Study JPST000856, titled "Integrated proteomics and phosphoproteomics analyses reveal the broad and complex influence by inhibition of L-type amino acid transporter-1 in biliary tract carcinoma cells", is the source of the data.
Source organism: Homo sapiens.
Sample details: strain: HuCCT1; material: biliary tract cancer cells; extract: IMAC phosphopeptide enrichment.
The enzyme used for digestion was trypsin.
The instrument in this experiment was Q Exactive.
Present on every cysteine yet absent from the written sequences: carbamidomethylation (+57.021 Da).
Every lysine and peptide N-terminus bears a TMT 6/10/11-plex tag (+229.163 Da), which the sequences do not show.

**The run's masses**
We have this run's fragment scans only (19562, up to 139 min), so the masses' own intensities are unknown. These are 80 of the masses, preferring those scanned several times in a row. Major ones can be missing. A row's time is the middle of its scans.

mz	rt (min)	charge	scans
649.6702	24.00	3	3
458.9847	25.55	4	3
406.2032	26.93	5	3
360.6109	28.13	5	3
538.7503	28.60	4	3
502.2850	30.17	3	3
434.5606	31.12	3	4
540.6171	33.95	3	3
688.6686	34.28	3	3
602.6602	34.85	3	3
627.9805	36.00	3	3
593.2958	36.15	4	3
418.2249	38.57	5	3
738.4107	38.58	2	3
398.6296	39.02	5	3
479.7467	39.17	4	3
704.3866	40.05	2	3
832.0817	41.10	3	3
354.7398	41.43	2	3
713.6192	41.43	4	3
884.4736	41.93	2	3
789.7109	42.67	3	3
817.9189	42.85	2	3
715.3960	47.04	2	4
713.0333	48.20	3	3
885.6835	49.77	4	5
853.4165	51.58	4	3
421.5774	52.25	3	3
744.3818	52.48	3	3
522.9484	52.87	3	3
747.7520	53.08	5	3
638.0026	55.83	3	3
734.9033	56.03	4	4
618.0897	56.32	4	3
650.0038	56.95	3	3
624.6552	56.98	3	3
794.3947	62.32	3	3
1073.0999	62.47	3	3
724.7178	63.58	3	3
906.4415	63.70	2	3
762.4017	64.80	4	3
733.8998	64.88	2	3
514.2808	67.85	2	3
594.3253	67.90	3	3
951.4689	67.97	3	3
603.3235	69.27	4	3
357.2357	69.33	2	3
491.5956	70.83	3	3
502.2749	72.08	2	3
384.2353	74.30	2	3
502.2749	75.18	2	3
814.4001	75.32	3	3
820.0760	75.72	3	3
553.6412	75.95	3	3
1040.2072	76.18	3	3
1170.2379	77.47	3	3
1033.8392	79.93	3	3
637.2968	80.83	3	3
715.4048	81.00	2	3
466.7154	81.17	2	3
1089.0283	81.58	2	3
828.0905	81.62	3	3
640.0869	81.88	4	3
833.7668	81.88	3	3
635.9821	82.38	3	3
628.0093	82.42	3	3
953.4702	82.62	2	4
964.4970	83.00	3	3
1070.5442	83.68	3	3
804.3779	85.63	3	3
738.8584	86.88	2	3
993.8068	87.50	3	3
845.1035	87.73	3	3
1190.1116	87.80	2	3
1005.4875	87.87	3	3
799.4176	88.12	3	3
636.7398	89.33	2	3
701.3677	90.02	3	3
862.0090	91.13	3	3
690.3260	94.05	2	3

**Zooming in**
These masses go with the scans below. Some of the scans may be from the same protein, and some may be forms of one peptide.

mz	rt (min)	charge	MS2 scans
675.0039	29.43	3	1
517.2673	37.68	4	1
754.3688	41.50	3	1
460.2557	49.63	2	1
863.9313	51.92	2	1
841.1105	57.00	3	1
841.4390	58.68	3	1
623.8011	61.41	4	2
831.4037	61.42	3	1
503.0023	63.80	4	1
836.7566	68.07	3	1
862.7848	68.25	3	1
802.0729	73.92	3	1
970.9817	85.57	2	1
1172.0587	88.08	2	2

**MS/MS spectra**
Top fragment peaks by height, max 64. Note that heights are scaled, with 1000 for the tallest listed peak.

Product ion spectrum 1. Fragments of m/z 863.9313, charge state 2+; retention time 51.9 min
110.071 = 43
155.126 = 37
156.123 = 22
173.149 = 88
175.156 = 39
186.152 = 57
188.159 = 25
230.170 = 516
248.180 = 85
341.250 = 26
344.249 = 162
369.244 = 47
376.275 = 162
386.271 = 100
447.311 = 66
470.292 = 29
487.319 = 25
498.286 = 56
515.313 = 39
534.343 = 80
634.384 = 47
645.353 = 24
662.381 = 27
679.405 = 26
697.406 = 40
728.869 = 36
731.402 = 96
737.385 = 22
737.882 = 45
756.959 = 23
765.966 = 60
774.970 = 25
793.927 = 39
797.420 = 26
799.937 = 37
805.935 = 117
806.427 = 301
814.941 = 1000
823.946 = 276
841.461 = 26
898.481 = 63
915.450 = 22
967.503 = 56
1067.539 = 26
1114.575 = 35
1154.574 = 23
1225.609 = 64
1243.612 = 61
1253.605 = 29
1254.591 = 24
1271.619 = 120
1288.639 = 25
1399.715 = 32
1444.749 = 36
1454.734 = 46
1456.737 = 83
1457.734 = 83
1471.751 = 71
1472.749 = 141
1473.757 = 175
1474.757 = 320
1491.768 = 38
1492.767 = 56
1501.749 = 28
Marked peaks: whole tag 230.170, y1+ 376.275, b1+ 386.271, y2+ 447.311, a2+ 487.319, b2-NH3+ 498.286, b2+ 515.313, y3+ 534.343, a3+ 634.384, b3-NH3+ 645.353, b3+ 662.381, y4+ 697.406, b4-H3PO4+ 731.402, parent-H3PO4++ 814.941, y6+ 841.461, y7+ 898.481, y8-H3PO4+ 967.503, y9-H3PO4+ 1114.575, y10-H3PO4+ 1243.612, b10-H3PO4+ 1253.605
Putative IDs:
1. REFS[Phospho]GGSYSAK (confidence 0.98)
From: Serine/threonine-protein kinase MRCK alpha (CDC42BPA, Q5VT25)

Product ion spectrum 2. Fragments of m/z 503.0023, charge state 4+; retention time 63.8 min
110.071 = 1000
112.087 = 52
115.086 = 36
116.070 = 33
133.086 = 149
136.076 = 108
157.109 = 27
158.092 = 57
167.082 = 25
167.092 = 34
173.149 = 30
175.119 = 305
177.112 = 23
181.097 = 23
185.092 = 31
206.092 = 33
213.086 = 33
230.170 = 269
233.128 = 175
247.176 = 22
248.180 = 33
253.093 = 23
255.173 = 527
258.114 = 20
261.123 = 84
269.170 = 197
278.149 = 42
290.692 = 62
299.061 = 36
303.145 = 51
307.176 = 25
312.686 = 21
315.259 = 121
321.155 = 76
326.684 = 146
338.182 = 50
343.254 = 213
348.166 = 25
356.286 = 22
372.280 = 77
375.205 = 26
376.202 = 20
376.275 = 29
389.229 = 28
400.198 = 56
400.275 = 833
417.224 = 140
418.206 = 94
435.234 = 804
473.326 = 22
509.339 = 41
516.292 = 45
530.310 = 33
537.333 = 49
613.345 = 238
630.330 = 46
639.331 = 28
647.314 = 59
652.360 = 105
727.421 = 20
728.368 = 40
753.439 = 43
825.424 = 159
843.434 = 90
Marked peaks: Imm-H 110.071, Imm-R-NH3 112.087, Imm-Y 136.076, y1-H2O+ 157.109, y1-NH3+ 158.092, y1+ 175.119, internal-DP-CO 185.092, internal-DP 213.086, whole tag 230.170, internal-PY-CO 233.128, internal-HD 253.093, internal-PY 261.123, b3++ 269.170, a1+ 315.259, y2-NH3+ 321.155, b4++ 326.684, y2+ 338.182, b1+ 343.254, a2+ 372.280, b2+ 400.275, y3-H2O+ 417.224, y3-NH3+ 418.206, y3+ 435.234, a3+ 509.339, internal-PYRL 530.310, b3+ 537.333, y10-H3PO4++ 630.330, y5+ 647.314, b4+ 652.360, y7-H3PO4+ 843.434
Putative IDs:
1. LGHDPYRLT[Phospho]PDPYR (confidence 0.99)
From: Protein SON (SON, P18583)

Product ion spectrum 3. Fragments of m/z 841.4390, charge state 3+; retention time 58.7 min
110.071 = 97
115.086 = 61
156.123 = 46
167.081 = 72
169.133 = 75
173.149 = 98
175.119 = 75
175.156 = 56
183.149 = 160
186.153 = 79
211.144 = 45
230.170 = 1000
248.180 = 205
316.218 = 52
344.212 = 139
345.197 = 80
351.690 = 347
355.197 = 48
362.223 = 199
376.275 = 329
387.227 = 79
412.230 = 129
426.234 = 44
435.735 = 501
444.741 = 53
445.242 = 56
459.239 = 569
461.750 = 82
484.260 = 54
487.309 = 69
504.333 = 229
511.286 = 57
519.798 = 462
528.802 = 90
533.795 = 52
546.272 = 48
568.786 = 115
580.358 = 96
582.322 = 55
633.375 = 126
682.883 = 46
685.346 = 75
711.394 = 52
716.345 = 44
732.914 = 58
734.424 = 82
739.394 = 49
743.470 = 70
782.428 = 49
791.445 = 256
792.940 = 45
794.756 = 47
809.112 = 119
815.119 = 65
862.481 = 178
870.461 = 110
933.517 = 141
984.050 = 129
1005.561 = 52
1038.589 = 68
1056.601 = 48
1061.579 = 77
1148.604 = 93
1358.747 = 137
Marked peaks: internal-PL-CO 183.149, internal-PL 211.144, whole tag 230.170, a1+ 316.218, b1+ 344.212, internal-PLSG 355.197, y1+ 376.275, internal-PLSGA 426.234, b6-H3PO4++ 435.735, b2+ 459.239, b7-H3PO4++ 484.260, y2-NH3+ 487.309, y2+ 504.333, b8-H3PO4++ 533.795, b9-H3PO4++ 582.322, y3+ 633.375, y4+ 734.424, y5+ 791.445, y6+ 862.481, b6-H3PO4+ 870.461, y7+ 933.517, y9+ 1061.579, y10+ 1148.604, y12+ 1358.747
Putative IDs:
1. NN[Deamidated]S[Phospho]RVSPVPLSGAAAGTEQK (confidence 0.80)
2. N[Deamidated]NS[Phospho]RVSPVPLSGAAAGTEQK (confidence 0.10)
From: Zinc finger protein 462 (ZNF462, Q96JM2)

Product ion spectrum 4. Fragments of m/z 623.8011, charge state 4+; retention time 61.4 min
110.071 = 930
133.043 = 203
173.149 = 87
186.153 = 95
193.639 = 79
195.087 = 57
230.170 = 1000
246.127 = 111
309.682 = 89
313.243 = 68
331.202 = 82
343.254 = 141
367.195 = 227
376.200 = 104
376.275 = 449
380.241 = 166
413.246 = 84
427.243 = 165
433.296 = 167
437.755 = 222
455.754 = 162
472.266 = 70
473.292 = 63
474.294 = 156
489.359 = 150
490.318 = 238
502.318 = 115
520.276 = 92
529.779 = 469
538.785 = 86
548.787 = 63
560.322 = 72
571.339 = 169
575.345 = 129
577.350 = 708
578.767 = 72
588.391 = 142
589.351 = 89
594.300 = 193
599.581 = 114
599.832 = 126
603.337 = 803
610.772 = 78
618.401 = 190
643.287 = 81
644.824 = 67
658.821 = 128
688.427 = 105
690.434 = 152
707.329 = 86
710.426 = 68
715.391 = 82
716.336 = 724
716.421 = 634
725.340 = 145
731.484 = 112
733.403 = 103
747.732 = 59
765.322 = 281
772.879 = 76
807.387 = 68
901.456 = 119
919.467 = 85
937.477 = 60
Marked peaks: Imm-C(cam) 133.043, whole tag 230.170, y1+ 376.275, b3++ 380.241, b4++ 437.755, b5-H3PO4++ 472.266, y2-NH3+ 473.292, y2+ 490.318, b6-H3PO4++ 529.779, y3-NH3+ 560.322, y3+ 577.350, b6++ 578.767, b7-H3PO4++ 594.300, b7++ 643.287, b8-H3PO4++ 658.821, y4+ 690.434, b9-H3PO4++ 716.336, a3+ 731.484, b9++ 765.322, b10-H3PO4++ 772.879
Putative IDs:
1. KGDDS[Phospho]DEEDLCISNK (confidence 0.99)
From: StAR-related lipid transfer protein 13 (STARD13, Q9Y3M8)

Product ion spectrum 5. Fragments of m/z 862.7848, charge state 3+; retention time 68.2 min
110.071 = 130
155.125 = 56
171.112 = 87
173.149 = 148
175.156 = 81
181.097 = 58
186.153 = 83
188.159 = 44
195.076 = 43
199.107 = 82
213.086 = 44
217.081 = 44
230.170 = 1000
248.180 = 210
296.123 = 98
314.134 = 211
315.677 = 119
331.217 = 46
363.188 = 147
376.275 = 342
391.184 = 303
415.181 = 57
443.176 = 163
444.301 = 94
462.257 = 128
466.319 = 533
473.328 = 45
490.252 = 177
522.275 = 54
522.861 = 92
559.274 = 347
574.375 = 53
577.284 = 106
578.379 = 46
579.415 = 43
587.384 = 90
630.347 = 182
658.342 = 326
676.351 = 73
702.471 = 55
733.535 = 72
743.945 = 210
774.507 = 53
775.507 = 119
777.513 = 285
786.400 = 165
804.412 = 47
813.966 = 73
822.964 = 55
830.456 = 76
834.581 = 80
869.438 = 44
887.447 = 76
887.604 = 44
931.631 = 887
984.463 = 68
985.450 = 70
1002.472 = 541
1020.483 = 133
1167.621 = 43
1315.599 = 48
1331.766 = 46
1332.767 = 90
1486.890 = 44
Marked peaks: whole tag 230.170, internal-DPT-H2O 296.123, internal-DPT 314.134, y1+ 376.275, internal-PTDE 443.176, y4++ 466.319, y5++ 522.861, y6-H2O++ 578.379, y6++ 587.384, y2+ 733.535, y9++ 743.945, b5-H2O+ 786.400, b5+ 804.412, y3+ 834.581, b6-H3PO4+ 887.447, y4+ 931.631, b7-H3PO4+ 1002.472, b10-H3PO4+ 1315.599, y9+ 1486.890
Putative IDs:
1. CVSVQ[Deamidated]T[Phospho]DPTDEIPTKK (confidence 0.90)
From: Protein SON (SON, P18583)

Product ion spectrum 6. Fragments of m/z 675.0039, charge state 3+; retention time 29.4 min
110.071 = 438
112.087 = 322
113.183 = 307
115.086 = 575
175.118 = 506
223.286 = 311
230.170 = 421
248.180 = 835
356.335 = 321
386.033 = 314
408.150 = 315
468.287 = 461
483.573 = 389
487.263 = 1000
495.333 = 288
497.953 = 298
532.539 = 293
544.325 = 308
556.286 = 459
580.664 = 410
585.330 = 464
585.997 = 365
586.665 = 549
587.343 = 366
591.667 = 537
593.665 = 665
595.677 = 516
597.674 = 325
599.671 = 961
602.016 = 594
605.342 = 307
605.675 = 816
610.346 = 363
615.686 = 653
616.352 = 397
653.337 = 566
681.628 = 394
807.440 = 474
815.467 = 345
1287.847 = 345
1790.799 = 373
Marked peaks: none made
Putative IDs: no peptide assigned

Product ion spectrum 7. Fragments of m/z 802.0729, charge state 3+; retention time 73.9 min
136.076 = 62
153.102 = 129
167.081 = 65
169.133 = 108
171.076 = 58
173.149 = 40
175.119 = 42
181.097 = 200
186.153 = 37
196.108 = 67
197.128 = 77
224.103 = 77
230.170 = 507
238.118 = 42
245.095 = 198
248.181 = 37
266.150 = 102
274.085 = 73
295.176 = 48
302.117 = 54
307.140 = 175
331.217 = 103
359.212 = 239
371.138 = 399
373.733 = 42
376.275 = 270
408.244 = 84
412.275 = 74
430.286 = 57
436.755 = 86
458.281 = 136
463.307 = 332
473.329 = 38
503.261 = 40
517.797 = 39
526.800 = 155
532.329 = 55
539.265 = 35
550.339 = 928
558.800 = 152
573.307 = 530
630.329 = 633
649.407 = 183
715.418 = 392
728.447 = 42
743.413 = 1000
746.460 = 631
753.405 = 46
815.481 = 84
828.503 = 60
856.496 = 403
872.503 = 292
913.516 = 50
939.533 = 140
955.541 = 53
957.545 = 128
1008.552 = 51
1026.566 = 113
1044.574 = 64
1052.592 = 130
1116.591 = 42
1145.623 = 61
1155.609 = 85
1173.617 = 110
Marked peaks: none made
Putative IDs: unidentified

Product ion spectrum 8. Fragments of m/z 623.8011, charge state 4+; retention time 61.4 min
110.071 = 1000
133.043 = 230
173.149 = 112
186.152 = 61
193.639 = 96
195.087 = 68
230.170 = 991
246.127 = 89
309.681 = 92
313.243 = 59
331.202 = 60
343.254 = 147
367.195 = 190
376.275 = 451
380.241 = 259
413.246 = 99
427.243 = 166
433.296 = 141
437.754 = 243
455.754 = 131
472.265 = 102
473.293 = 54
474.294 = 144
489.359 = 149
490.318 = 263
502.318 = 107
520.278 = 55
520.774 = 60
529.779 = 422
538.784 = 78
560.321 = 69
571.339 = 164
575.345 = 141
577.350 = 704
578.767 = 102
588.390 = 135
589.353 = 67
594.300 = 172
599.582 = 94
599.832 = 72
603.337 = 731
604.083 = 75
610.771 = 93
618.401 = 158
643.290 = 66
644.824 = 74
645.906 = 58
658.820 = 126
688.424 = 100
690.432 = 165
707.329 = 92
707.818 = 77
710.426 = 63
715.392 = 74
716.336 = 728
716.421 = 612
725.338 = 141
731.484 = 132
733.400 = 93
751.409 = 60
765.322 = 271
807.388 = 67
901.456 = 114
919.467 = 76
The same precursor as scan 4 and at about the same time. Recurring here: that scan's b4++, b6++, b7++, b9++, y1+, y2+, y3+ and y4+.
Marked peaks: Imm-C(cam) 133.043, whole tag 230.170, y1+ 376.275, b3++ 380.241, b4++ 437.754, b5-H3PO4++ 472.265, y2-NH3+ 473.293, y2+ 490.318, b6-H3PO4++ 529.779, y3-NH3+ 560.321, y3+ 577.350, b6++ 578.767, b7-H3PO4++ 594.300, b7++ 643.290, b8-H3PO4++ 658.820, y4+ 690.432, b9-H3PO4++ 716.336, a3+ 731.484, b9++ 765.322
Putative IDs:
1. KGDDS[Phospho]DEEDLCISNK (confidence 0.99)
From: StAR-related lipid transfer protein 13 (STARD13, Q9Y3M8)

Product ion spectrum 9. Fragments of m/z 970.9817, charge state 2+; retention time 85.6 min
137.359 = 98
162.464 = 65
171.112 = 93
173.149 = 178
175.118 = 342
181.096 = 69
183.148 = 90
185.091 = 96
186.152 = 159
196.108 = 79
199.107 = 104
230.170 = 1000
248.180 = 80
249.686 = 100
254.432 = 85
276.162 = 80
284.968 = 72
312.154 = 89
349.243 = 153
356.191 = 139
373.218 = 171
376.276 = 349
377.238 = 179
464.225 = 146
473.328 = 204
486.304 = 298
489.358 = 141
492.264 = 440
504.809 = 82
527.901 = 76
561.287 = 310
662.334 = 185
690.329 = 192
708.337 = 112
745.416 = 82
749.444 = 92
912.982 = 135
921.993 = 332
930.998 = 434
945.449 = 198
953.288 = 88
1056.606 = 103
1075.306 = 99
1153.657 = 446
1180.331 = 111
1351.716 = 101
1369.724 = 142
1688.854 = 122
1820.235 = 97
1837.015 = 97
Marked peaks: y1+ 175.118, whole tag 230.170, a1+ 349.243, y3-NH3+ 356.191, y3+ 373.218, b1+ 377.238, y4+ 486.304, b2+ 492.264, b3-H3PO4+ 561.287, b4-H3PO4+ 690.329, parent-H3PO4++ 921.993, b7-H3PO4+ 945.449, y10+ 1056.606, y11+ 1153.657, y13-H3PO4+ 1351.716
Putative IDs:
1. FDS[Phospho]EPSAVALELPTR (confidence 0.99)
From: Protein SON (SON, P18583)

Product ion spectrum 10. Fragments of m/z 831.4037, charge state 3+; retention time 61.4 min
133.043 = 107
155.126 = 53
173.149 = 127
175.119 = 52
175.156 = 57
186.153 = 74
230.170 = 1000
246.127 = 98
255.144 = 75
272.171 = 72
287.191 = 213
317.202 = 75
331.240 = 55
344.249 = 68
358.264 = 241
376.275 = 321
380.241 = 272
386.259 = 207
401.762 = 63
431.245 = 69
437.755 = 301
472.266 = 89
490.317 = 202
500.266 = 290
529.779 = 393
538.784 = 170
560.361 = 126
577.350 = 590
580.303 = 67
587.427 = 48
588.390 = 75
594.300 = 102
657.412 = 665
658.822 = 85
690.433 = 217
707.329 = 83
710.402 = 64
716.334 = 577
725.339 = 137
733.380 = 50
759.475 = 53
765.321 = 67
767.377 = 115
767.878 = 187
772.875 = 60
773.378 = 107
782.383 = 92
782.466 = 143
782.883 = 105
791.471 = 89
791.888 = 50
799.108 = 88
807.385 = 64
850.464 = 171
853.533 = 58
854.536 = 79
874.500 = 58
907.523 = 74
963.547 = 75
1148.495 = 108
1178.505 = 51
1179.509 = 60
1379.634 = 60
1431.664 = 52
Same neutral mass as scan 4, in a different charge state and at about the same time. Recurring here: scan 4's b3++, b4++, b9++, y1+, y2+, y3+ and y4+.
Marked peaks: Imm-C(cam) 133.043, whole tag 230.170, y1-H2O+ 358.264, y1+ 376.275, b3++ 380.241, b4++ 437.755, b5-H3PO4++ 472.266, y2+ 490.317, b6-H3PO4++ 529.779, y3+ 577.350, b1+ 587.427, b7-H3PO4++ 594.300, b8-H3PO4++ 658.822, y4+ 690.433, b9-H3PO4++ 716.334, b3+ 759.475, b9++ 765.321, b10-H3PO4++ 772.875, b10-H3PO4++ M+1 773.378, y5+ 850.464, b4+ 874.500, y6+ 963.547, b9-H3PO4+ 1431.664
Putative IDs:
1. KGDDS[Phospho]DEEDLCISNK (confidence 0.90)
From: StAR-related lipid transfer protein 13 (STARD13, Q9Y3M8)

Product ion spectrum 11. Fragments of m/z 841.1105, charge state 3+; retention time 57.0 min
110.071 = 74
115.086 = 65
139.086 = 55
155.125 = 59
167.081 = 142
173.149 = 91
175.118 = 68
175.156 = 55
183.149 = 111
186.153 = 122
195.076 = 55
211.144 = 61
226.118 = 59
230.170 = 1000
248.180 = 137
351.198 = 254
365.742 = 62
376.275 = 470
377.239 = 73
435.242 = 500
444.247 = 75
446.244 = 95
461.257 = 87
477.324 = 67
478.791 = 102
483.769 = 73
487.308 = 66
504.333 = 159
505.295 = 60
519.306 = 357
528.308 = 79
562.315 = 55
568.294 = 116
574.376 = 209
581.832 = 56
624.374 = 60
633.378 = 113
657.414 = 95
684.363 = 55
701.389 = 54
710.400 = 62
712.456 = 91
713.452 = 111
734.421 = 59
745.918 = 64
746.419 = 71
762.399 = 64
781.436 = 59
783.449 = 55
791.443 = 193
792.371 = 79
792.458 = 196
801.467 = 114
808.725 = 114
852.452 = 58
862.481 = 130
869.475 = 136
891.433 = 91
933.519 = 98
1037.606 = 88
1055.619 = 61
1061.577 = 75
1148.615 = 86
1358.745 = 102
Marked peaks: whole tag 230.170, b4++ 351.198, y1+ 376.275, b6-H3PO4++ 435.242, b7-H3PO4++ 483.769, y2-NH3+ 487.308, y2+ 504.333, b9-H3PO4++ 581.832, y3+ 633.378, b4-NH3+ 684.363, b4+ 701.389, b12-H3PO4++ 710.400, y4+ 734.421, b13-H3PO4++ 745.918, b13-H3PO4++ M+1 746.419, b14-H3PO4++ 781.436, y5+ 791.443, y6+ 862.481, b6-H3PO4+ 869.475, y7+ 933.519, y9+ 1061.577, y10+ 1148.615, y12+ 1358.745
Putative IDs:
1. NNSRVS[Phospho]PVPLSGAAAGTEQK (confidence 0.99)
From: Zinc finger protein 462 (ZNF462, Q96JM2)

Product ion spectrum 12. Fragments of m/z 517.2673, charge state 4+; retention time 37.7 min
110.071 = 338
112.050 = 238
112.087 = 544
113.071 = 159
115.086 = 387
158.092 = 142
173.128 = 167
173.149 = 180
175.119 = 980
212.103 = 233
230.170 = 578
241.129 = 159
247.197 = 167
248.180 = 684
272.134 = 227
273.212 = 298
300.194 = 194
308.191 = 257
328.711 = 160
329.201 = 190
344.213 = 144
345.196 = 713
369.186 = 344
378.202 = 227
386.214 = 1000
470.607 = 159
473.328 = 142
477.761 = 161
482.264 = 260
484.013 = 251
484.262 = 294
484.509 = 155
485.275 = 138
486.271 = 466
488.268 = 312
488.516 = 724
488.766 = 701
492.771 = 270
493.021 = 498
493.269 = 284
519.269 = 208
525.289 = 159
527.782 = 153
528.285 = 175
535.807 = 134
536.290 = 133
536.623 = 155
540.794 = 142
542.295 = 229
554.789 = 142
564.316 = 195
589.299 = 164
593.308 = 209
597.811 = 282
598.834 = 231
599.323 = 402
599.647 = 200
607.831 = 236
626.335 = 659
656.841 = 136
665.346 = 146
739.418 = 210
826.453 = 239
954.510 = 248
Marked peaks: Imm-R-NH3 112.087, y1-NH3+ 158.092, y1+ 175.119, whole tag 230.170, y2-NH3+ 272.134, b3++ 329.201, b1+ 345.196, y3-NH3+ 369.186, b4-NH3++ 378.202, y3+ 386.214, y9-NH3++ 477.761, y9++ 486.271, parent-H3PO4++++ 492.771, parent-H3PO4++++ M+1 493.021, parent-H3PO4++++ M+2 493.269, y4-NH3+ 525.289, b8-H3PO4++ 527.782, b8-H3PO4++ M+1 528.285, y10++ 535.807, y11++ 564.316, y5-NH3+ 626.335, y6-NH3+ 739.418, y7-NH3+ 826.453, y9-NH3+ 954.510
Putative IDs:
1. DRRDS[Phospho]GVGASLTRPNR (confidence 0.99)
From: StAR-related lipid transfer protein 13 (STARD13, Q9Y3M8)

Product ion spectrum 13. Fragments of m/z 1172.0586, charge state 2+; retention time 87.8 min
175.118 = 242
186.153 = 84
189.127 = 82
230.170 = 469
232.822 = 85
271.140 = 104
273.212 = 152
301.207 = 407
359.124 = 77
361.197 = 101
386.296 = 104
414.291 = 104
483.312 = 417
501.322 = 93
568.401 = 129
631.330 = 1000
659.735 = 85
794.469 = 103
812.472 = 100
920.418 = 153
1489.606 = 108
Marked peaks: y1+ 175.118, whole tag 230.170, internal-GVN 271.140, a1+ 273.212, b1+ 301.207, y2+ 361.197, a2+ 386.296, b2+ 414.291, b3-H2O+ 483.312, b3+ 501.322, y5+ 631.330, b6-H3PO4+ 812.472, y8+ 920.418
Putative IDs:
1. ALSIES[Phospho]LSPTDSSN[Deamidated]GVNWR (confidence 0.90)
From: StAR-related lipid transfer protein 13 (STARD13, Q9Y3M8)

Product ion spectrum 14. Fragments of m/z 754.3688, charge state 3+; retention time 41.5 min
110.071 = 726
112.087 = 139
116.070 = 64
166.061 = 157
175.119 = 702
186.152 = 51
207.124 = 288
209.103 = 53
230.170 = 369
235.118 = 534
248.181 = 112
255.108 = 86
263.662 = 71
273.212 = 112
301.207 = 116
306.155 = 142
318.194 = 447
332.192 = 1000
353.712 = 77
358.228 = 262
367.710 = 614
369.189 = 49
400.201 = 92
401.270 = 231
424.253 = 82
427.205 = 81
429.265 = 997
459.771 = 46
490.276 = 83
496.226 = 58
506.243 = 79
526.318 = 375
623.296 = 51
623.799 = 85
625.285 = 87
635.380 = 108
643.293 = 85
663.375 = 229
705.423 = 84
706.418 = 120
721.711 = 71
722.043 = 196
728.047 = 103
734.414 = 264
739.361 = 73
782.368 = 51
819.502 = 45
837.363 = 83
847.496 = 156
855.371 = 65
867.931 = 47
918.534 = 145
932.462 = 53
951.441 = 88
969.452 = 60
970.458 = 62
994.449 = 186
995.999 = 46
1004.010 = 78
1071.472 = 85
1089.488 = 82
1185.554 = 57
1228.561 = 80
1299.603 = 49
Marked peaks: Imm-H 110.071, Imm-R-NH3 112.087, y1+ 175.119, internal-PH-CO 207.124, internal-HA 209.103, whole tag 230.170, internal-PH 235.118, a1+ 273.212, b1+ 301.207, internal-APH 306.155, b5++ 332.192, b2+ 358.228, b6++ 367.710, internal-PDR 369.189, y6-H3PO4++ 400.201, a3+ 401.270, b7++ 424.253, y3+ 427.205, b3+ 429.265, b8++ 459.771, internal-PHALA 490.276, y4-H3PO4+ 496.226, y8-H3PO4++ 506.243, b4+ 526.318, y10-H3PO4++ 623.296, a5+ 635.380, y5-H3PO4+ 643.293, b5+ 663.375, a6+ 706.418, parent-H3PO4+++ 721.711, b6+ 734.414, a7+ 819.502, b7+ 847.496, y15-H3PO4++ 867.931, b8+ 918.534
Putative IDs:
1. AGAPHALAPHPDRFS[Phospho]HDR (confidence 0.99)
From: Ubiquitin carboxyl-terminal hydrolase 42 (USP42, Q9H9J4)

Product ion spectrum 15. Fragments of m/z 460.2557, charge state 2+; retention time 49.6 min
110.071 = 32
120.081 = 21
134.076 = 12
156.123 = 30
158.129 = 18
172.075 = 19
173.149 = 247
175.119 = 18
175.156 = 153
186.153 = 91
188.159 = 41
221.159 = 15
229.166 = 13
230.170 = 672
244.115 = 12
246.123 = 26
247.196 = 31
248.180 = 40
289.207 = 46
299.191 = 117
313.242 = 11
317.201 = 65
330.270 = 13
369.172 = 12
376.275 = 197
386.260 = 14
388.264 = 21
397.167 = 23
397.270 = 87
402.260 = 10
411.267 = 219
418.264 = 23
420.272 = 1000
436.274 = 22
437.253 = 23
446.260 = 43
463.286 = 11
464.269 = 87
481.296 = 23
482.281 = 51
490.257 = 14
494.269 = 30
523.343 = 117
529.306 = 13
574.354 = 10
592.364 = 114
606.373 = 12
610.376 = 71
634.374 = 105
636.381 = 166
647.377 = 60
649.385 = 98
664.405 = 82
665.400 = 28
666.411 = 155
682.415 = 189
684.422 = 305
Marked peaks: none made
Putative IDs: not identified

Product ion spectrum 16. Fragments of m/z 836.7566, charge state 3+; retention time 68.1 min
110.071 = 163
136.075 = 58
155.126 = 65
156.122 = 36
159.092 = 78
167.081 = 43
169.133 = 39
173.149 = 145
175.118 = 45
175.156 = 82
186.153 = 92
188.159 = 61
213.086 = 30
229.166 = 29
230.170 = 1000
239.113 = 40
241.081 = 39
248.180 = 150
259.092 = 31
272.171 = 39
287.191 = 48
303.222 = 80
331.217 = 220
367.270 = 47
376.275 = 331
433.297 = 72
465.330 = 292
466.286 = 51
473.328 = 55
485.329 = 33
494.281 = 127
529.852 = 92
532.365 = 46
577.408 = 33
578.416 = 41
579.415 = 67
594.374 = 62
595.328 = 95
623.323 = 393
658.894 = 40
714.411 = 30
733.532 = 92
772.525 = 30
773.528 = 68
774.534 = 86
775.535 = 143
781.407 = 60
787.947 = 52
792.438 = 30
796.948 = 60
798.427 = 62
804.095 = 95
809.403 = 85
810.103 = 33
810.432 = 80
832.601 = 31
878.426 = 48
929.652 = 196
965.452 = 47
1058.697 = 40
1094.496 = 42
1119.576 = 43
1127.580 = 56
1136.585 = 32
Marked peaks: Imm-Y 136.075, Imm-W 159.092, whole tag 230.170, internal-EE-H2O 241.081, internal-EE 259.092, a1+ 303.222, b1+ 331.217, y2++ 367.270, y1+ 376.275, y4++ 465.330, a2+ 466.286, b2+ 494.281, y5++ 529.852, y6++ 594.374, a3+ 595.328, b3+ 623.323, y7++ 658.894, y8-H2O++ 714.411, y2+ 733.532, a4+ 781.407, parent-H3PO4+++ 804.095, b4+ 809.403, y3+ 832.601, b5-H3PO4+ 878.426, y4+ 929.652, b6-H3PO4+ 965.452, y5+ 1058.697, b7-H3PO4+ 1094.496
Putative IDs:
1. TYEWS[Phospho]SEEEEPVKK (confidence 0.70)
2. TYEWSS[Phospho]EEEEPVKK (confidence 0.30)
From: Atlastin-1 (ATL1, Q8WXF7)

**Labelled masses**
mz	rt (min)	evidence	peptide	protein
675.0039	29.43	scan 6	unlabelled	-
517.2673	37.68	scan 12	DRRDS[Phospho]GVGASLTRPNR	STARD13
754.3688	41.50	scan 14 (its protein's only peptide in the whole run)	AGAPHALAPHPDRFS[Phospho]HDR	USP42 (rests on one peptide)
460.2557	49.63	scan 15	unlabelled	-
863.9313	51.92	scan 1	REFS[Phospho]GGSYSAK	CDC42BPA
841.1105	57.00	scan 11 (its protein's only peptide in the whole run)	NNSRVS[Phospho]PVPLSGAAAGTEQK	ZNF462 (rests on one peptide)
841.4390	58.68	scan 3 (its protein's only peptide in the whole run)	NN[Deamidated]S[Phospho]RVSPVPLSGAAAGTEQK (uncertain)	ZNF462 (rests on one peptide)
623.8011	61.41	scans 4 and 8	KGDDS[Phospho]DEEDLCISNK	STARD13
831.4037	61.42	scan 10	KGDDS[Phospho]DEEDLCISNK	STARD13
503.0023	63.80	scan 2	LGHDPYRLT[Phospho]PDPYR	SON
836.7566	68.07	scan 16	TYEWS[Phospho]SEEEEPVKK (site uncertain)	ATL1
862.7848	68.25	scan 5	CVSVQ[Deamidated]T[Phospho]DPTDEIPTKK	SON
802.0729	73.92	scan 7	unlabelled	-
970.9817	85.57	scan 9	FDS[Phospho]EPSAVALELPTR	SON
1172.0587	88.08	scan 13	ALSIES[Phospho]LSPTDSSN[Deamidated]GVNWR	STARD13

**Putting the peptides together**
- Scans 2, 5 and 9: 3 peptides of Protein SON (SON, P18583). These scans cover residues 92-107, 158-172 and 951-964 of its 2426 residues.
- Scans 4, 8, 10, 12 and 13: 3 peptides of StAR-related lipid transfer protein 13 (STARD13, Q9Y3M8). These scans cover residues 129-143, 409-427 and 568-583 of its 1113 residues.